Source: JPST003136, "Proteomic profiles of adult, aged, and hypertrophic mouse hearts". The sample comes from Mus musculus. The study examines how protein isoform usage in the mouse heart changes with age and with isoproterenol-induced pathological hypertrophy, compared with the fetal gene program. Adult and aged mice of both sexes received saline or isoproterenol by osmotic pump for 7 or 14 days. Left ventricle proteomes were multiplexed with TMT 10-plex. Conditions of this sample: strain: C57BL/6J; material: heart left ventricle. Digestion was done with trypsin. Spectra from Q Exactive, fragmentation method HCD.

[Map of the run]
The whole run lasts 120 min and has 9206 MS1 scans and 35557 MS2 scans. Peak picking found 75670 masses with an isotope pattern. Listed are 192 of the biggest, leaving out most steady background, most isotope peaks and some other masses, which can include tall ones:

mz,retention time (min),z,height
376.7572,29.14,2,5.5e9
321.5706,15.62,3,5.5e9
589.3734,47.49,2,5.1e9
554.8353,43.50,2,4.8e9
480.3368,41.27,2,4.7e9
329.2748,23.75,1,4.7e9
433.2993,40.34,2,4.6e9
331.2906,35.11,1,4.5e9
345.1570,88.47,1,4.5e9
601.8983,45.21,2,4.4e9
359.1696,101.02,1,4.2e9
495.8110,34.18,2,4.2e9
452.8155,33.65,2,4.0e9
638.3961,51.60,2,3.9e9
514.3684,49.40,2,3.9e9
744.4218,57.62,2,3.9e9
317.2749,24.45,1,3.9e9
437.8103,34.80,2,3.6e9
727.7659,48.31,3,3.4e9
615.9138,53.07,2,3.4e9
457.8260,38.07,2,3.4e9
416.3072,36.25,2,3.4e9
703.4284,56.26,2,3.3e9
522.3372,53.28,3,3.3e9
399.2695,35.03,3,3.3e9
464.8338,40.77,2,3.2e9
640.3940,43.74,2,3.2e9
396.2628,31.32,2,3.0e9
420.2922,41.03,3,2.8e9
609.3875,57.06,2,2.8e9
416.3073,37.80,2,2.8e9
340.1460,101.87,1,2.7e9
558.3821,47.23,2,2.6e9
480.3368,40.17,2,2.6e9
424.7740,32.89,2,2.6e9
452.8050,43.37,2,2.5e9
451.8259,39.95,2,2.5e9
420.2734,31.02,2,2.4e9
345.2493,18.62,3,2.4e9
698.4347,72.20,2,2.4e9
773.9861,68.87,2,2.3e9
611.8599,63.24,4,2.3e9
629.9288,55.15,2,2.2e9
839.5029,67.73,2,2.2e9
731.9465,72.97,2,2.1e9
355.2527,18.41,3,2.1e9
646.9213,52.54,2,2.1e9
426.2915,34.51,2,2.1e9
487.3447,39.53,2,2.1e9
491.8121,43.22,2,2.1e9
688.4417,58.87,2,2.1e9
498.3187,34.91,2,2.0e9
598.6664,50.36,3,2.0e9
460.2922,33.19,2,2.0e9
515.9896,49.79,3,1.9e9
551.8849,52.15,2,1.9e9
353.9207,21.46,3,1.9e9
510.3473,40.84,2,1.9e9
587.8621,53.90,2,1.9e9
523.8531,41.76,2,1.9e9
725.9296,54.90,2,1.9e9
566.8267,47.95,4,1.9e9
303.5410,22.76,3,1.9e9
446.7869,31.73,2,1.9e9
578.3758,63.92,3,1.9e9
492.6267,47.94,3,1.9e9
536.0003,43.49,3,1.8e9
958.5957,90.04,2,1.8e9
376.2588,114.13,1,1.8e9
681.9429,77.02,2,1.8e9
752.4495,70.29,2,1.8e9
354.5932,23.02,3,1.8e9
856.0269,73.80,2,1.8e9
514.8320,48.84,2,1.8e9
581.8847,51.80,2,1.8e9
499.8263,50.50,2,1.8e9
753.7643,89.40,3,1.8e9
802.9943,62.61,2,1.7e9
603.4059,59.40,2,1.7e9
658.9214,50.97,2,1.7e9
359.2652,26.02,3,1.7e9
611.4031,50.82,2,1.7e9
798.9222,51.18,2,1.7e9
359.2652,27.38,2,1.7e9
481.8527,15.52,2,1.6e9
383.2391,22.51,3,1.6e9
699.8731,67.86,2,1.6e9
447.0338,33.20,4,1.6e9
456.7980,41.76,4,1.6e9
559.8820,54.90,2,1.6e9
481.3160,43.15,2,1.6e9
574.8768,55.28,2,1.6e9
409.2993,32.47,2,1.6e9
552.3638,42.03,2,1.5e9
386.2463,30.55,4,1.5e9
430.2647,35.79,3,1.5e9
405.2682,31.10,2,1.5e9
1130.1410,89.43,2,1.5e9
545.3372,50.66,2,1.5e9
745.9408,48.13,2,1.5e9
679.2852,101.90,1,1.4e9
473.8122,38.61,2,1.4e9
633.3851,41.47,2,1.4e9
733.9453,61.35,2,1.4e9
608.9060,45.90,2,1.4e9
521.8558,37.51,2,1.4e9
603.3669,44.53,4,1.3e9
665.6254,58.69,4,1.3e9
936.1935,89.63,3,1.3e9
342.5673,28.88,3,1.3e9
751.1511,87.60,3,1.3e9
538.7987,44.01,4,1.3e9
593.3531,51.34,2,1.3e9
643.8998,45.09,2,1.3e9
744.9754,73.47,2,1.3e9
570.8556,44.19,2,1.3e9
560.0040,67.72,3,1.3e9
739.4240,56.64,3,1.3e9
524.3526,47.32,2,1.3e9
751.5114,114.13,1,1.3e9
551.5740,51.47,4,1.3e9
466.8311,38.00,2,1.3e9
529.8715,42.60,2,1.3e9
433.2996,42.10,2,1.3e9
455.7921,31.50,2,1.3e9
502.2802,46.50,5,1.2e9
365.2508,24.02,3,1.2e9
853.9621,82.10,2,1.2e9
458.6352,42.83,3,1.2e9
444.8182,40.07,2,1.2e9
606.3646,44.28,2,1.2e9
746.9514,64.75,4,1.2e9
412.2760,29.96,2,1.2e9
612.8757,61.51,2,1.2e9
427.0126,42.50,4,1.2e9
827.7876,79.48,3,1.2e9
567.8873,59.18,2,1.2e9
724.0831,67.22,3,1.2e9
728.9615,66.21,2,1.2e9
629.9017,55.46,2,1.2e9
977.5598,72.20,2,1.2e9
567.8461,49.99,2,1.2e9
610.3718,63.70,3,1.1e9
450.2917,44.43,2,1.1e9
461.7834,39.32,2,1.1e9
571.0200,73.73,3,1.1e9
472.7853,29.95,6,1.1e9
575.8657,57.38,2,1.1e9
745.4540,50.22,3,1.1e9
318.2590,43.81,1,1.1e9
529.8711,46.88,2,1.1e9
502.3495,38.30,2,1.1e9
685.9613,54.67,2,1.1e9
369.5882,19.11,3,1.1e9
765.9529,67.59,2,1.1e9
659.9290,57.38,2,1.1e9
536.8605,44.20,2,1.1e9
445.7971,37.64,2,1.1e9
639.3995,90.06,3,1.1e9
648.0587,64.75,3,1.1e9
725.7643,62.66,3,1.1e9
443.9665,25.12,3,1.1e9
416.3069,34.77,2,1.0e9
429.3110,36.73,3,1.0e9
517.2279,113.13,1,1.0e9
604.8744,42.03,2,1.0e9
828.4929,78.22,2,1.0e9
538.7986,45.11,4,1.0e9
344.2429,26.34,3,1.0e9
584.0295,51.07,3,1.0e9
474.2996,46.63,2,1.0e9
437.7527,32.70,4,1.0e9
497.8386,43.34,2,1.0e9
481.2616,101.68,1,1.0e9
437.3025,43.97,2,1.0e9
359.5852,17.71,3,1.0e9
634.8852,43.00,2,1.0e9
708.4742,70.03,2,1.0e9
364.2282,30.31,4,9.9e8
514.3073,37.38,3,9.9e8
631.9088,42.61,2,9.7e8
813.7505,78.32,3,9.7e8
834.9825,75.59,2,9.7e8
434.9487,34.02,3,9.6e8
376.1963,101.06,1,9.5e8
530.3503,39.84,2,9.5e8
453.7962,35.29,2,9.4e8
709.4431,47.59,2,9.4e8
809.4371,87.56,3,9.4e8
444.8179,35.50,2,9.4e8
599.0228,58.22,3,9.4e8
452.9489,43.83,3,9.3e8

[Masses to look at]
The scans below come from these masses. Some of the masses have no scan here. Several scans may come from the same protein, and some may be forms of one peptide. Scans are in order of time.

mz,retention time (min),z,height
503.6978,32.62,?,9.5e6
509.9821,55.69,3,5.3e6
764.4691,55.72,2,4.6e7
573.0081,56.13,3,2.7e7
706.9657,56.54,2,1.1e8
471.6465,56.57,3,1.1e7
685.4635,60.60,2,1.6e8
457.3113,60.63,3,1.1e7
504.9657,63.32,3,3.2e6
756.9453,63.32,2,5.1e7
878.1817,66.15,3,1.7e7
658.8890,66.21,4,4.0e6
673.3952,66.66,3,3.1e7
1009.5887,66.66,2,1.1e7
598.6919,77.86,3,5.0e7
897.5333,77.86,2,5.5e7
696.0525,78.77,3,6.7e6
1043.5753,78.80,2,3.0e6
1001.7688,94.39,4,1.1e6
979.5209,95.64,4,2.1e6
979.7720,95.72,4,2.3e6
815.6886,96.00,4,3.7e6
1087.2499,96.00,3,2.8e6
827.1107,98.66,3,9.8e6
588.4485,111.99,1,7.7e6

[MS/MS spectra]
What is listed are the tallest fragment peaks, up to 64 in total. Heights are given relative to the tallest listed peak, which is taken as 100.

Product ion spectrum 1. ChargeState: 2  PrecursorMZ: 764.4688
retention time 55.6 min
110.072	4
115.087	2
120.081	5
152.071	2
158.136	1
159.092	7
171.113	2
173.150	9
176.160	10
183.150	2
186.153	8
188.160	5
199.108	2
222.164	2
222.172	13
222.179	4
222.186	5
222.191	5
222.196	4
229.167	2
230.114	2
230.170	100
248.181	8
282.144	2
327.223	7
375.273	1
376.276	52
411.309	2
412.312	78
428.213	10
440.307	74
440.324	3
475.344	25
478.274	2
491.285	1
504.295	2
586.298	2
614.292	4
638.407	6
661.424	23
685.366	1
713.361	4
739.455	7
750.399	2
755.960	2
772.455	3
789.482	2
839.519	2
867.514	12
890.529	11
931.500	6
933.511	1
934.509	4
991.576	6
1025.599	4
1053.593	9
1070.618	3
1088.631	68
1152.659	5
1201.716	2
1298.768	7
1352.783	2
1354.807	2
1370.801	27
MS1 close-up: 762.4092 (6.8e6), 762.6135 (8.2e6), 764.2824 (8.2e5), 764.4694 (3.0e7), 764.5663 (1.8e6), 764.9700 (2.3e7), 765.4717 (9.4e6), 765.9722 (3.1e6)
Sequence: [TMT6plex]-PIPTTQWVK[TMT6plex] (prob. 99%)
Protein: Titin (Ttn, A2ASS6)
Matched peaks: 159.092 imm W | 171.113 internal PT-CO | 199.108 internal PT | 230.114 internal TQ | 230.170 tag ion | 327.223 b_1 | 376.276 y_1 | 412.312 a_2 | 428.213 internal PTTQ | 440.307 b_2 | 475.344 y_2 | 614.292 internal PTTQW | 638.407 b_4 | 661.424 y_3 | 713.361 internal PTTQWV | 739.455 b_5 | 755.960 parent-NH3++ | 772.455 y_4-NH3 | 789.482 y_4 | 839.519 a_6 | 867.514 b_6 | 890.529 y_5 | 991.576 y_6 | 1025.599 a_7 | 1053.593 b_7 | 1070.618 y_7-H2O | 1088.631 y_7 | 1152.659 b_8 | 1201.716 y_8

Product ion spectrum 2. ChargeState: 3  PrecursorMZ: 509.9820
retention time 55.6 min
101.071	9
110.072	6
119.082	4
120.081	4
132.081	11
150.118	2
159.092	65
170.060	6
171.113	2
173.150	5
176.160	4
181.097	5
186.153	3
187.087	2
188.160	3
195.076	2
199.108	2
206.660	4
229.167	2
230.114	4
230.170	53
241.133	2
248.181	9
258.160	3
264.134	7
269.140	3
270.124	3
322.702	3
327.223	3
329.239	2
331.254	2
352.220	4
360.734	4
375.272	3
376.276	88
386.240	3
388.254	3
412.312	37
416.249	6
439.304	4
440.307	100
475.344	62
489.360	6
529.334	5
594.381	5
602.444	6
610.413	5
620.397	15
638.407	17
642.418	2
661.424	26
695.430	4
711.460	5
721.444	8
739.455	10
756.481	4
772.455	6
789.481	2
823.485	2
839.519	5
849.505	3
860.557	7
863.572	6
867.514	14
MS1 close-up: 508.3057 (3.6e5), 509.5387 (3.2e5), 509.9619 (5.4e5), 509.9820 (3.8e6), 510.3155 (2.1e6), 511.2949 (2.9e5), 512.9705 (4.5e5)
The same neutral mass as scan 1, in a different charge state and at about the same time. The peaks in common include scan 1's b_2, b_4, b_5, b_6, y_1, y_2, y_3 and y_4.
Sequence: [TMT6plex]-PIPTTQWVK[TMT6plex] (prob. 99%)
Protein: Titin (Ttn, A2ASS6)
Matched peaks: 101.071 imm Q | 159.092 imm W | 171.113 internal PT-CO | 181.097 internal PT-H2O | 199.108 internal PT | 230.114 internal TQ | 230.170 tag ion | 322.702 y_3-NH3++ | 327.223 b_1 | 376.276 y_1 | 412.312 a_2 | 440.307 b_2 | 475.344 y_2 | 610.413 a_4 | 620.397 b_4-H2O | 638.407 b_4 | 661.424 y_3 | 711.460 a_5 | 721.444 b_5-H2O | 739.455 b_5 | 772.455 y_4-NH3 | 789.481 y_4 | 839.519 a_6 | 849.505 b_6-H2O | 867.514 b_6

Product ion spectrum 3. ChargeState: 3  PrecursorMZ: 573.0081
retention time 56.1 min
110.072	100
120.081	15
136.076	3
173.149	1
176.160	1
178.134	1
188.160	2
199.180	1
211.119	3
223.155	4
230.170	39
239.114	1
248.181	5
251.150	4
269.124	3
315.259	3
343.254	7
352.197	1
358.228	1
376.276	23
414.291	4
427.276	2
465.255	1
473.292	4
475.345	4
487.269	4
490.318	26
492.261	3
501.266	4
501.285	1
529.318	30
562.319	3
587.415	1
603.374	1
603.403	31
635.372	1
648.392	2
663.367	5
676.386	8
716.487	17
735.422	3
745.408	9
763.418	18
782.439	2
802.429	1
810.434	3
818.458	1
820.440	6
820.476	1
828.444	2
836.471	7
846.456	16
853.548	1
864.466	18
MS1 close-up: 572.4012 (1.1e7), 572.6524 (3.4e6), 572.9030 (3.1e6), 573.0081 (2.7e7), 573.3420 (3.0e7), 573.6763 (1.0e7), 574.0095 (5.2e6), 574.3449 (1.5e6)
Sequence: [TMT6plex]-IADFSTHLINK[TMT6plex] (prob. 99%)
Protein: Titin (Ttn, A2ASS6)
Matched peaks: 110.072 imm H | 120.081 imm F | 211.119 internal TH-CO | 223.155 internal HL-CO | 230.170 tag ion | 239.114 internal TH | 251.150 internal HL | 315.259 a_1 | 343.254 b_1 | 352.197 internal THL | 376.276 y_1 | 414.291 b_2 | 427.276 y_5++ | 473.292 y_2-NH3 | 490.318 y_2 | 492.261 b_7-H2O++ | 501.266 b_7++ | 529.318 b_3 | 603.403 y_3 | 648.392 a_4 | 676.386 b_4 | 716.487 y_4 | 735.422 a_5 | 745.408 b_5-H2O | 763.418 b_5 | 836.471 a_6 | 846.456 b_6-H2O | 853.548 y_5 | 864.466 b_6

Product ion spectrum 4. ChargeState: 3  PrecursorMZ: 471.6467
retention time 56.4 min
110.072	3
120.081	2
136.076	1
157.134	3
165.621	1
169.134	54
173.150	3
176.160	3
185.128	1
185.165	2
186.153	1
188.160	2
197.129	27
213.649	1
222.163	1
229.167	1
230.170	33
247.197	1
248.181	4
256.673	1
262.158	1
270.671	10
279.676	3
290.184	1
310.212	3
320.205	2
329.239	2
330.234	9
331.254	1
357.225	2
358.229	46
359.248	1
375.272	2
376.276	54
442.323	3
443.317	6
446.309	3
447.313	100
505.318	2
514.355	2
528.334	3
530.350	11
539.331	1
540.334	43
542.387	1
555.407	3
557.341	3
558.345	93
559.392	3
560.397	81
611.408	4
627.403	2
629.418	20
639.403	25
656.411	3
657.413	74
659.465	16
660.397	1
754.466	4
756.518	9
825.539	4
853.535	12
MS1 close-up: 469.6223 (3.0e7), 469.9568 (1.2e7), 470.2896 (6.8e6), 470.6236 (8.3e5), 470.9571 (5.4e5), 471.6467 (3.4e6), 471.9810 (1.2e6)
Sequence: [TMT6plex]-QLSVPVIAK[TMT6plex] (prob. 99%)
Protein: Titin (Ttn, A2ASS6)
Matched peaks: 157.134 internal IA-CO | 169.134 internal VP-CO | 185.128 internal IA | 197.129 internal VP | 230.170 tag ion | 310.212 internal PVI | 330.234 y_4++ | 358.229 b_1 | 359.248 y_1-NH3 | 376.276 y_1 | 443.317 a_2 | 447.313 y_2 | 530.350 a_3 | 540.334 b_3-H2O | 542.387 y_3-H2O | 558.345 b_3 | 560.397 y_3 | 629.418 a_4 | 639.403 b_4-H2O | 657.413 b_4 | 659.465 y_4 | 754.466 b_5 | 756.518 y_5 | 825.539 a_6 | 853.535 b_6

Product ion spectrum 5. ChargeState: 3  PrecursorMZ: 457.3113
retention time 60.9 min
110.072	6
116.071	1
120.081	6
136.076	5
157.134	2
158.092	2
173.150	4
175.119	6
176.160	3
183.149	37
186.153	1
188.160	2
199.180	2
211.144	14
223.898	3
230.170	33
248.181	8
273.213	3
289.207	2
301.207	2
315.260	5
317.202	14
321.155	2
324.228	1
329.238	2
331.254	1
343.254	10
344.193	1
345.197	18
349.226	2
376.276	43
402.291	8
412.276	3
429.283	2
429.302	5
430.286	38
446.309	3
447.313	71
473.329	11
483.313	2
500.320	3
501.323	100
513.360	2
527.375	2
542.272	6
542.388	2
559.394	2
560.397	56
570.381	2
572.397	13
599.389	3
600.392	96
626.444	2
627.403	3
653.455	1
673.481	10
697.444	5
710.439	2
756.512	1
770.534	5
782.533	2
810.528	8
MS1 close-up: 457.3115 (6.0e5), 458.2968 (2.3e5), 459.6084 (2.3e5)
Sequence: [TMT6plex]-SLAVPIIAK[TMT6plex] (prob. 99%)
Protein: Titin (Ttn, A2ASS6)
Matched peaks: 183.149 internal PI-CO | 211.144 internal PI | 230.170 tag ion | 289.207 a_1 | 317.202 b_1 | 324.228 internal PII | 376.276 y_1 | 402.291 a_2 | 412.276 b_2-H2O | 429.302 y_2-H2O | 430.286 b_2 | 447.313 y_2 | 473.329 a_3 | 483.313 b_3-H2O | 501.323 b_3 | 542.388 y_3-H2O | 560.397 y_3 | 572.397 a_4 | 600.392 b_4 | 673.481 y_4 | 697.444 b_5 | 770.534 y_5 | 782.533 a_6 | 810.528 b_6

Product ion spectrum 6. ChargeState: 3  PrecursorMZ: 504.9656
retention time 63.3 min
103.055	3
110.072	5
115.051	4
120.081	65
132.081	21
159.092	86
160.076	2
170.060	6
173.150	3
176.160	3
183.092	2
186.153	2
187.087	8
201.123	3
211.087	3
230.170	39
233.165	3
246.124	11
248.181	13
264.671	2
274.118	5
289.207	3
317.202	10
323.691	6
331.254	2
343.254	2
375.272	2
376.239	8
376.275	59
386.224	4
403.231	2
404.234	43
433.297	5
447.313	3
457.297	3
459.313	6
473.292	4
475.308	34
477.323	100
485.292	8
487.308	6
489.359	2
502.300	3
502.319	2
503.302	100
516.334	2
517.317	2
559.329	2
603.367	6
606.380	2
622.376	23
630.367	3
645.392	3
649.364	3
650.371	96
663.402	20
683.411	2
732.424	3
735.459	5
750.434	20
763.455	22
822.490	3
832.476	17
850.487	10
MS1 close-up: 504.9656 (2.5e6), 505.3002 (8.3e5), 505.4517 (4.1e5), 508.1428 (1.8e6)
Sequence: [TMT6plex]-SSVFLSWTK[TMT6plex] (prob. 99%)
Protein: Titin (Ttn, A2ASS6)
Matched peaks: 120.081 imm F | 159.092 imm W | 201.123 internal LS | 230.170 tag ion | 246.124 internal SW-CO | 274.118 internal SW | 289.207 a_1 | 317.202 b_1 | 323.691 y_3-NH3++ | 376.239 a_2 | 376.275 y_1 | 386.224 b_2-H2O | 404.234 b_2 | 459.313 y_2-H2O | 475.308 a_3 | 477.323 y_2 | 485.292 b_3-H2O | 503.302 b_3 | 622.376 a_4 | 645.392 y_3-H2O | 650.371 b_4 | 663.402 y_3 | 732.424 y_4-H2O | 735.459 a_5 | 750.434 y_4 | 763.455 b_5 | 822.490 a_6 | 832.476 b_6-H2O | 850.487 b_6

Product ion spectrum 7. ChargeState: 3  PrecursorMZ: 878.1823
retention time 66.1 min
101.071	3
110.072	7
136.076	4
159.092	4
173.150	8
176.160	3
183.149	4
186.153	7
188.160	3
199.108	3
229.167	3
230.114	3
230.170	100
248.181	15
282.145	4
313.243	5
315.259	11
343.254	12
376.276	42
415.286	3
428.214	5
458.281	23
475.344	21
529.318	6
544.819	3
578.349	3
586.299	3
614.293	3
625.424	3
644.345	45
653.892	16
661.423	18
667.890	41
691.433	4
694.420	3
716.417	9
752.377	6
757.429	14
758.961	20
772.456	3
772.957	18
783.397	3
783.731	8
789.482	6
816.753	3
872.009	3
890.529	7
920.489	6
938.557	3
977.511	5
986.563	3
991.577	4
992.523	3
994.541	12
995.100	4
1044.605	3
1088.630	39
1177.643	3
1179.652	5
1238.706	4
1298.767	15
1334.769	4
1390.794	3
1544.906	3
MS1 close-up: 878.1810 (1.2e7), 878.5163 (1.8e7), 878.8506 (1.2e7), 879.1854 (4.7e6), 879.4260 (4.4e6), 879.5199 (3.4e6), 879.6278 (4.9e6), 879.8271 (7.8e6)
Relative to scan 2, this peptide measures about 1104.60 Da heavier. Recurring here: that scan's y_1, y_2, y_3 and y_4. Shifted by that mass: scan 2's b_2 to 1544.906 (b_10 here).
Sequence: [TMT6plex]-IDADIYGK[TMT6plex]PIPTTQWVK[TMT6plex] (prob. 99%)
Protein: Titin (Ttn, A2ASS6)
Matched peaks: 101.071 imm Q | 136.076 imm Y | 159.092 imm W | 199.108 internal PT | 230.114 internal TQ | 230.170 tag ion | 315.259 a_1 | 343.254 b_1 | 376.276 y_1 | 415.286 internal GK[TMT6plex] | 428.214 internal PTTQ | 458.281 b_2 | 475.344 y_2 | 529.318 b_3 | 544.819 y_7++ | 578.349 internal YGK[TMT6plex] | 614.293 internal PTTQW | 625.424 internal GK[TMT6plex]PI | 644.345 b_4 | 661.423 y_3 | 667.890 b_8++ | 691.433 internal IYGK[TMT6plex] | 716.417 b_9++ | 757.429 b_5 | 772.456 y_4-NH3 | 772.957 b_10++ | 789.482 y_4 | 872.009 b_12++ | 890.529 y_5 | 920.489 b_6 | 938.557 y_12++ | 977.511 b_7 | 986.563 b_14++ | 991.577 y_6 | 995.100 y_13++ | 1088.630 y_7 | 1298.767 y_9 | 1334.769 b_8 | 1544.906 b_10

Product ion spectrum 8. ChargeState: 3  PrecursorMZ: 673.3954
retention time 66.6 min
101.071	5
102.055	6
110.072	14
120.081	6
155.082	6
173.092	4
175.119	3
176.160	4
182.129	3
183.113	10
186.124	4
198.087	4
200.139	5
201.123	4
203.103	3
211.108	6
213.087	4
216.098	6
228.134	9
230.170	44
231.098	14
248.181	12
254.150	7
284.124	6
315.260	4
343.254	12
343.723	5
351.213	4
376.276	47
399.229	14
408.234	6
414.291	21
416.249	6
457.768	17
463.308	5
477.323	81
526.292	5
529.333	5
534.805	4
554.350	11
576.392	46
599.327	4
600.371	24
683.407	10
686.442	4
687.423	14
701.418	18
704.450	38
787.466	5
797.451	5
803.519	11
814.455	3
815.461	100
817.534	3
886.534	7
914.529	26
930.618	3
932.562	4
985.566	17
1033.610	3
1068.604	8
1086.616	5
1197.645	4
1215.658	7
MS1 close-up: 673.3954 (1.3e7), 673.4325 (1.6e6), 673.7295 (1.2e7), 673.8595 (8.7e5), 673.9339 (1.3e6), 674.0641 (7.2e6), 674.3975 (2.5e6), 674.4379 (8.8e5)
Sequence: [TMT6plex]-LAWTNVATEVQVTK[TMT6plex] (prob. 99%)
Protein: Titin (Ttn, A2ASS6)
Matched peaks: 101.071 imm Q | 102.055 imm E | 155.082 internal AT-H2O | 173.092 internal AT | 183.113 internal VT-H2O | 198.087 internal TN-H2O | 200.139 internal VQ-CO | 201.123 internal VT | 203.103 internal TE-CO | 213.087 internal TE-H2O | 216.098 internal TN | 228.134 internal VQ | 230.170 tag ion | 231.098 internal TE | 315.260 a_1 | 343.254 b_1 | 343.723 y_4-H2O++ | 376.276 y_1 | 414.291 b_2 | 477.323 y_2 | 576.392 y_3 | 600.371 b_3 | 683.407 b_4-H2O | 686.442 y_4-H2O | 687.423 y_4-NH3 | 701.418 b_4 | 704.450 y_4 | 787.466 a_5 | 797.451 b_5-H2O | 803.519 y_5 | 815.461 b_5 | 886.534 a_6 | 914.529 b_6 | 932.562 y_6 | 985.566 b_7 | 1033.610 y_7 | 1068.604 b_8-H2O | 1086.616 b_8 | 1197.645 b_9-H2O | 1215.658 b_9

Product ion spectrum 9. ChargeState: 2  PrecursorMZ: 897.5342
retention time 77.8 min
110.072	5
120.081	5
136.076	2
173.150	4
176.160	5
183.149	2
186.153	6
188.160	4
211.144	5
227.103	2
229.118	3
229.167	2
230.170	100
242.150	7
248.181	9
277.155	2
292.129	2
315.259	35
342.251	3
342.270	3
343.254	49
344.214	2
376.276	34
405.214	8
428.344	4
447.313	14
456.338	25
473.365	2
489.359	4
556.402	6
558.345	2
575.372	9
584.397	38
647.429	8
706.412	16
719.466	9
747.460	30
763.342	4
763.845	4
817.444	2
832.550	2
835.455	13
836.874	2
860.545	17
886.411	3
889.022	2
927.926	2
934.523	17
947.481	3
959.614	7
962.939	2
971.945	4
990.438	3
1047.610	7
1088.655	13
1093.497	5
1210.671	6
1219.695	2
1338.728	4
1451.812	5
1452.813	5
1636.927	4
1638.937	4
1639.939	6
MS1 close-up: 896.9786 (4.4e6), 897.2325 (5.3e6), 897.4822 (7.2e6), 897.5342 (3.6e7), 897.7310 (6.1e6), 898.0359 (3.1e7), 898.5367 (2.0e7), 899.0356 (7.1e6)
Sequence: [TMT6plex]-IIQYIVEMQAK[TMT6plex] (prob. 99%)
Protein: Titin (Ttn, A2ASS6)
Matched peaks: 136.076 imm Y | 229.118 internal VE | 230.170 tag ion | 242.150 internal IQ | 277.155 internal YI | 292.129 internal QY | 315.259 a_1 | 343.254 b_1 | 376.276 y_1 | 405.214 internal IQY | 428.344 a_2 | 447.313 y_2 | 456.338 b_2 | 556.402 a_3 | 558.345 y_3-NH3 | 575.372 y_3 | 584.397 b_3 | 706.412 y_4 | 719.466 a_4 | 747.460 b_4 | 817.444 y_5-H2O | 832.550 a_5 | 835.455 y_5 | 860.545 b_5 | 889.022 parent-NH3++ | 934.523 y_6 | 959.614 b_6 | 1047.610 y_7 | 1088.655 b_7 | 1210.671 y_8 | 1219.695 b_8 | 1338.728 y_9 | 1451.812 y_10 | 1452.813 y_10 13C

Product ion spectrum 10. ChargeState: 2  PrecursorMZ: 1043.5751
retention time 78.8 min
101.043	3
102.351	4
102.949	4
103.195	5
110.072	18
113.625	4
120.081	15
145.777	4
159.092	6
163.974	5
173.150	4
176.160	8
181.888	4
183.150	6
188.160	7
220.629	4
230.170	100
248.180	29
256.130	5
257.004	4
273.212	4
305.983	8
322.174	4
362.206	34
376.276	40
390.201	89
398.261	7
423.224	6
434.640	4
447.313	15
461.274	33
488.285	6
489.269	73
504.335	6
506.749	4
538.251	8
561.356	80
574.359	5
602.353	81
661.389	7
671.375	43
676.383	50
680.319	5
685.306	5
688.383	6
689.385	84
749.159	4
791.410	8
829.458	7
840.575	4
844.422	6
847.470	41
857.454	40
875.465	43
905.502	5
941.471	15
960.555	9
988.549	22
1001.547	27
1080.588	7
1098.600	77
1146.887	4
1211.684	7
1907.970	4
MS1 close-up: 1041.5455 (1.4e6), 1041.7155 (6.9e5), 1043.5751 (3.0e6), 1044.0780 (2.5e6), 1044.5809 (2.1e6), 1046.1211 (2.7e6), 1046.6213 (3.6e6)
Sequence: [TMT6plex]-C[Carbamidomethyl]VLSWLPPLDDGGAK[TMT6plex] (prob. 99%)
Protein: Titin (Ttn, A2ASS6)
Matched peaks: 159.092 imm W | 230.170 tag ion | 362.206 a_1 | 376.276 y_1 | 390.201 b_1 | 423.224 internal PPLD | 447.313 y_2 | 461.274 a_2 | 489.269 b_2 | 504.335 y_3 | 538.251 internal PPLDD | 561.356 y_4 | 574.359 a_3 | 602.353 b_3 | 661.389 a_4 | 671.375 b_4-H2O | 676.383 y_5 | 689.385 b_4 | 791.410 y_6 | 847.470 a_5 | 857.454 b_5-H2O | 875.465 b_5 | 960.555 a_6 | 988.549 b_6 | 1001.547 y_8 | 1080.588 y_9-H2O | 1098.600 y_9 | 1211.684 y_10

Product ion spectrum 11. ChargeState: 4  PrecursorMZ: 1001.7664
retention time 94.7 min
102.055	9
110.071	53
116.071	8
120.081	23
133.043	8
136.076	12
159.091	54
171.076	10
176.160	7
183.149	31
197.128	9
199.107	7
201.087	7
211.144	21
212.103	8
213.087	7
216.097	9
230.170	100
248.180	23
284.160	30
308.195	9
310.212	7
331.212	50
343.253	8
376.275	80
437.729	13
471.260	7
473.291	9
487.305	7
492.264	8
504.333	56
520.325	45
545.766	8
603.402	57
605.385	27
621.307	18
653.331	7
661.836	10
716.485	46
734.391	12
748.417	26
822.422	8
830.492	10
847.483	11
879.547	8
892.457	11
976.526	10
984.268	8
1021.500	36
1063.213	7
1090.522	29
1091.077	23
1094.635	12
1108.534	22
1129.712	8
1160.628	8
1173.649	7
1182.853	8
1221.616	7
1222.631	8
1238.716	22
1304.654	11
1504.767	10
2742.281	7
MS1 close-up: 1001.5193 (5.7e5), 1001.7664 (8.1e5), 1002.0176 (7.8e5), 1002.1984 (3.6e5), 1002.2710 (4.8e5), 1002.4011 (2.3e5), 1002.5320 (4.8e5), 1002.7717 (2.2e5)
Sequence: [TMT6plex]-FDEISAESITLSWN[Deamidated]PPLYTGGC[Carbamidomethyl]QITNYIVQK[TMT6plex] (prob. 60%); or [TMT6plex]-FDEISAESITLSWNPPLYTGGC[Carbamidomethyl]QITNYIVQK[TMT6plex] isolated at M+1 (prob. 30%)
Protein: Titin (Ttn, A2ASS6)
Matched peaks (first sequence): 102.055 imm E | 120.081 imm F | 133.043 imm C(cam) | 136.076 imm Y | 159.091 imm W | 183.149 internal PL-CO | 201.087 internal AE | 211.144 internal PL | 213.087 internal N[Deamidated]P | 216.097 internal TN | 230.170 tag ion | 308.195 internal PPL | 376.275 y_1 | 471.260 internal PPLY | 487.305 y_2-NH3 | 492.264 b_2 | 504.333 y_2 | 603.402 y_3 | 621.307 b_3 | 716.485 y_4 | 734.391 b_4 | 879.547 y_5 | 892.457 b_6 | 1021.500 b_7 | 1090.522 b_8-H2O | 1091.077 y_17++ | 1094.635 y_7 | 1108.534 b_8 | 1221.616 b_9 | 1304.654 b_10-H2O | 1504.767 b_12-H2O

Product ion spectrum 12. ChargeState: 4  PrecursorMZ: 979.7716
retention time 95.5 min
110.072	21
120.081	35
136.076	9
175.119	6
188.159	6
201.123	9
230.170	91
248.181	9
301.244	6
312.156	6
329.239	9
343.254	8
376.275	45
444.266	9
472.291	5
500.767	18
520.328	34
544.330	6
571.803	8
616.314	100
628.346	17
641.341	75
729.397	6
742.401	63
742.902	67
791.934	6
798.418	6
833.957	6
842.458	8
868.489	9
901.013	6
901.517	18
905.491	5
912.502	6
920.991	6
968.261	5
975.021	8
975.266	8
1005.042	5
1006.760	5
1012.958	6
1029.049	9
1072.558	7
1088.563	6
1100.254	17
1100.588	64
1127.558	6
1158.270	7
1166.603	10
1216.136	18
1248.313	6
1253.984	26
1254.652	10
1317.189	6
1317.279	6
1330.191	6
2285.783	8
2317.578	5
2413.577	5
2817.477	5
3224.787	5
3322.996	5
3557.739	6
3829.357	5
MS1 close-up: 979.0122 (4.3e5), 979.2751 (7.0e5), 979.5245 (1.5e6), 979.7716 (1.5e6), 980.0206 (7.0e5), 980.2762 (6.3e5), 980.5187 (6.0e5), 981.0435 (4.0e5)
Sequence: [TMT6plex]-VDGDIRDAAIIDVTSSFTSLVLDNVNRYDSGK[TMT6plex] isolated at M+2 (prob. 99%)
Protein: Titin (Ttn, A2ASS6)
Matched peaks: 120.081 imm F | 136.076 imm Y | 201.123 internal VT | 230.170 tag ion | 301.244 a_1 | 329.239 b_1 | 376.275 y_1 | 444.266 b_2 | 500.767 b_7++ | 520.328 y_3 | 571.803 b_9++ | 616.314 b_4 | 628.346 b_10++ | 641.341 y_9++ | 729.397 b_5 | 742.401 b_12++ | 742.902 b_12++ 13C | 791.934 b_13++ | 798.418 y_5 | 842.458 b_14++ | 1029.049 y_16++ | 1072.558 y_17++ | 1100.254 y_28+++ | 1100.588 y_28+++ 13C | 1166.603 y_19++ | 1216.136 y_20++ | 1317.189 b_23++ | 1330.191 y_22++

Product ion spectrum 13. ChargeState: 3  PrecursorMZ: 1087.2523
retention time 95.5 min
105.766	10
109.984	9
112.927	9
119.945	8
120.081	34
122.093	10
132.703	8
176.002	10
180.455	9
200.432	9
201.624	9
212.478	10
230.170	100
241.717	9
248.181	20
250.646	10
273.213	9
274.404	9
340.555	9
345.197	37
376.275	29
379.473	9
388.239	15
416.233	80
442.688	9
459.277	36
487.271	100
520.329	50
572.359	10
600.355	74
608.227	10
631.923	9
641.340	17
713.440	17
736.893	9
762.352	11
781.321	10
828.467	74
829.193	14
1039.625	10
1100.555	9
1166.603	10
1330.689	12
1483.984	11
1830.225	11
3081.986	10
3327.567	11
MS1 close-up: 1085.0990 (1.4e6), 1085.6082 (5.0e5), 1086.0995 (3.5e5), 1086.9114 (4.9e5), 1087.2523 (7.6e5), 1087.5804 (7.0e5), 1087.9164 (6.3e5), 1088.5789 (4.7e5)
Sequence: [TMT6plex]-DAAIIDVTSSFTSLVLDNVNRYDSGK[TMT6plex] isolated at M+1 (prob. 90%)
Protein: Titin (Ttn, A2ASS6)
Matched peaks: 120.081 imm F | 230.170 tag ion | 345.197 b_1 | 376.275 y_1 | 388.239 a_2 | 416.233 b_2 | 459.277 a_3 | 487.271 b_3 | 520.329 y_3 | 572.359 a_4 | 600.355 b_4 | 641.340 y_9++ | 713.440 b_5 | 828.467 b_6 | 1166.603 y_19++

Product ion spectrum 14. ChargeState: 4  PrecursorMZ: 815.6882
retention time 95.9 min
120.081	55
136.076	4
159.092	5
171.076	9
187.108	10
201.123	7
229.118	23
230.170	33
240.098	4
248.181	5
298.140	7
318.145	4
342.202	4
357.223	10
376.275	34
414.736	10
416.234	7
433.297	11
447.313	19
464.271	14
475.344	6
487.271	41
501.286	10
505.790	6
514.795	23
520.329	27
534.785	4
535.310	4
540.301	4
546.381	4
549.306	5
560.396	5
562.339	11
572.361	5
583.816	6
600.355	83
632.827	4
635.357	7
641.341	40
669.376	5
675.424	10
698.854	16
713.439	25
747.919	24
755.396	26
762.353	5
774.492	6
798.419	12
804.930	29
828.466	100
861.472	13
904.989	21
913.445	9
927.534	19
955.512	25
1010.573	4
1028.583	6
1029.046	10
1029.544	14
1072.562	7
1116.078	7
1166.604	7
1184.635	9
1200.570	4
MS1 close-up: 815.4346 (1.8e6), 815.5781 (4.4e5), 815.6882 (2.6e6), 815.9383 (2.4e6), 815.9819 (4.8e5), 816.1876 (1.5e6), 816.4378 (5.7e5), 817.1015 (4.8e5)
Sequence: [TMT6plex]-DAAIIDVTSSFTSLVLDNVNRYDSGK[TMT6plex] isolated at M+1 (prob. 99%)
Protein: Titin (Ttn, A2ASS6)
Matched peaks: 120.081 imm F | 136.076 imm Y | 201.123 internal VT | 229.118 internal ID | 230.170 tag ion | 342.202 internal IID | 376.275 y_1 | 416.234 b_2 | 433.297 y_2 | 487.271 b_3 | 520.329 y_3 | 534.785 y_7++ | 572.361 a_4 | 600.355 b_4 | 632.827 y_9-NH3++ | 635.357 y_4 | 641.341 y_9++ | 698.854 y_10++ | 713.439 b_5 | 755.396 y_11++ | 798.419 y_5 | 804.930 y_12++ | 828.466 b_6 | 861.472 y_13++ | 904.989 y_14++ | 927.534 b_7 | 955.512 y_15++ | 1010.573 b_8-H2O | 1028.583 b_8 | 1029.046 y_16++ | 1029.544 y_16++ 13C | 1072.562 y_17++ | 1116.078 y_18++ | 1166.604 y_19++ | 1184.635 b_10-H2O

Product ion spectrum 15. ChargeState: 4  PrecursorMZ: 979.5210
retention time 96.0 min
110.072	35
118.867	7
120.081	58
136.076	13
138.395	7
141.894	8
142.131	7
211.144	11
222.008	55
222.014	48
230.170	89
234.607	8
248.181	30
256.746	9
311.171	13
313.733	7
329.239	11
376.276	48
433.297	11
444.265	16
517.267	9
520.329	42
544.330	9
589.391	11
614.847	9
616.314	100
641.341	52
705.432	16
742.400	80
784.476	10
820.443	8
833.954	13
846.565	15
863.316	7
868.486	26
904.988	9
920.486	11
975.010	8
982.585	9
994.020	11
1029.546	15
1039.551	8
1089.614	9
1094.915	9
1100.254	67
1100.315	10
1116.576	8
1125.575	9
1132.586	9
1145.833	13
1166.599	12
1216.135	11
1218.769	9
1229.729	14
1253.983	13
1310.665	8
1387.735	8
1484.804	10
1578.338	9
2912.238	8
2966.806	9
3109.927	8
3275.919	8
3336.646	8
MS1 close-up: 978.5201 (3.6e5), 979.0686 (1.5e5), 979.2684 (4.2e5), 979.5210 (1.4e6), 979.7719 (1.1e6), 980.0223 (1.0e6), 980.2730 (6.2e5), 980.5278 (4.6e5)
Sequence: [TMT6plex]-VDGDIRDAAIIDVTSSFTSLVLDNVNRYDSGK[TMT6plex] isolated at M+1 (prob. 90%)
Protein: Titin (Ttn, A2ASS6)
Matched peaks: 120.081 imm F | 136.076 imm Y | 230.170 tag ion | 329.239 b_1 | 376.276 y_1 | 433.297 y_2 | 444.265 b_2 | 520.329 y_3 | 616.314 b_4 | 641.341 y_9++ | 742.400 b_12++ | 904.988 y_14++ | 920.486 b_16-H2O++ | 975.010 parent-NH3++++ | 994.020 b_17-H2O++ | 1039.551 b_27+++ | 1100.254 y_28+++ | 1125.575 b_9-NH3 | 1166.599 y_19++ | 1216.135 y_20++

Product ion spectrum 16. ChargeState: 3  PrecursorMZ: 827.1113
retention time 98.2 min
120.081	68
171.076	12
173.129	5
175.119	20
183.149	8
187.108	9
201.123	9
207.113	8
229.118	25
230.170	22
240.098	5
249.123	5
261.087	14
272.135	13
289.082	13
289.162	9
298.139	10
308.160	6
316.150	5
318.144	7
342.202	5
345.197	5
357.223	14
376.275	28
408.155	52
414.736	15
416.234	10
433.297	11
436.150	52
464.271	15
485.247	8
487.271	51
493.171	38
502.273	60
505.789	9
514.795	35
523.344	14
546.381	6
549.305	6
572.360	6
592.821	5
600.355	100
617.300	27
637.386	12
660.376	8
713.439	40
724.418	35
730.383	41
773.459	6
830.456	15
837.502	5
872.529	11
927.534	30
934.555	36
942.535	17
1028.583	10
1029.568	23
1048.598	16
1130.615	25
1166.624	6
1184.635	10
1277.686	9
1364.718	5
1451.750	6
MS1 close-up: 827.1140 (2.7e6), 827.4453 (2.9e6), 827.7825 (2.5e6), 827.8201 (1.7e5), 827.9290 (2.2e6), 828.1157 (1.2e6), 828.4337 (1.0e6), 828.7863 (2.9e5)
Sequence: [TMT6plex]-DAAIIDVTSSFTSLVLDNVNR (prob. 99%)
Protein: Titin (Ttn, A2ASS6)
Matched peaks: 120.081 imm F | 173.129 internal VT-CO | 175.119 y_1 | 201.123 internal VT | 229.118 internal ID | 230.170 tag ion | 249.123 internal FT | 272.135 y_2-NH3 | 289.162 y_2 | 298.139 internal DVT-H2O | 316.150 internal DVT | 342.202 internal IID | 345.197 b_1 | 416.234 b_2 | 485.247 y_4-NH3 | 487.271 b_3 | 502.273 y_4 | 572.360 a_4 | 600.355 b_4 | 617.300 y_5 | 713.439 b_5 | 730.383 y_6 | 927.534 b_7 | 942.535 y_8 | 1028.583 b_8 | 1029.568 y_9 | 1130.615 y_10 | 1184.635 b_10-H2O | 1277.686 y_11 | 1364.718 y_12 | 1451.750 y_13

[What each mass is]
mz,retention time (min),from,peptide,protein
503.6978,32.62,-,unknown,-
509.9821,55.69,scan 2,[TMT6plex]-PIPTTQWVK[TMT6plex],Ttn
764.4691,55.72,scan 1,[TMT6plex]-PIPTTQWVK[TMT6plex],Ttn
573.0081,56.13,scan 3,[TMT6plex]-IADFSTHLINK[TMT6plex],Ttn
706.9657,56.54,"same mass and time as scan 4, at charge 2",[TMT6plex]-QLSVPVIAK[TMT6plex],Ttn
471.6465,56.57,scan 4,[TMT6plex]-QLSVPVIAK[TMT6plex],Ttn
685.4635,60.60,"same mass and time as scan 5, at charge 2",[TMT6plex]-SLAVPIIAK[TMT6plex],Ttn
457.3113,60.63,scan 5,[TMT6plex]-SLAVPIIAK[TMT6plex],Ttn
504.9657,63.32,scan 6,[TMT6plex]-SSVFLSWTK[TMT6plex],Ttn
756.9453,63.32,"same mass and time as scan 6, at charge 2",[TMT6plex]-SSVFLSWTK[TMT6plex],Ttn
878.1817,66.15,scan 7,[TMT6plex]-IDADIYGK[TMT6plex]PIPTTQWVK[TMT6plex],Ttn
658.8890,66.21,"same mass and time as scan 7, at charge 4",[TMT6plex]-IDADIYGK[TMT6plex]PIPTTQWVK[TMT6plex],Ttn
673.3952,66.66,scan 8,[TMT6plex]-LAWTNVATEVQVTK[TMT6plex],Ttn
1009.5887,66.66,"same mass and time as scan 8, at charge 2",[TMT6plex]-LAWTNVATEVQVTK[TMT6plex],Ttn
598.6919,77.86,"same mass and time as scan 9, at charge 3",[TMT6plex]-IIQYIVEMQAK[TMT6plex],Ttn
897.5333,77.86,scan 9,[TMT6plex]-IIQYIVEMQAK[TMT6plex],Ttn
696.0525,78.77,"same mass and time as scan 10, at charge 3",[TMT6plex]-C[Carbamidomethyl]VLSWLPPLDDGGAK[TMT6plex],Ttn
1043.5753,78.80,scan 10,[TMT6plex]-C[Carbamidomethyl]VLSWLPPLDDGGAK[TMT6plex],Ttn
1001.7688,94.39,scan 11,[TMT6plex]-FDEISAESITLSWN[Deamidated]PPLYTGGC[Carbamidomethyl]QITNYIVQK[TMT6plex] (uncertain),Ttn
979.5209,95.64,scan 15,[TMT6plex]-VDGDIRDAAIIDVTSSFTSLVLDNVNRYDSGK[TMT6plex] isolated at M+1,Ttn
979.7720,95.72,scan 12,[TMT6plex]-VDGDIRDAAIIDVTSSFTSLVLDNVNRYDSGK[TMT6plex] isolated at M+2,Ttn
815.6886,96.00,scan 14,[TMT6plex]-DAAIIDVTSSFTSLVLDNVNRYDSGK[TMT6plex] isolated at M+1,Ttn
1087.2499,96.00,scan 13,[TMT6plex]-DAAIIDVTSSFTSLVLDNVNRYDSGK[TMT6plex] isolated at M+1,Ttn
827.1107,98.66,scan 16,[TMT6plex]-DAAIIDVTSSFTSLVLDNVNR,Ttn
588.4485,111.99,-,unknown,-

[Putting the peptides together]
- Scans 1, 2, 3, 4, 5, 6, 7, 8, 9, 10, 11, 12, 13, 14, 15 and 16: 13 peptides of Titin (Ttn, A2ASS6). These scans cover residues 23301-23311, 23361-23375, 23389-23402, 23923-23931, 24352-24368, 24641-24649, 24768-24799, 24951-24961, 25005-25013 and 25121-25151 of its 35213 residues.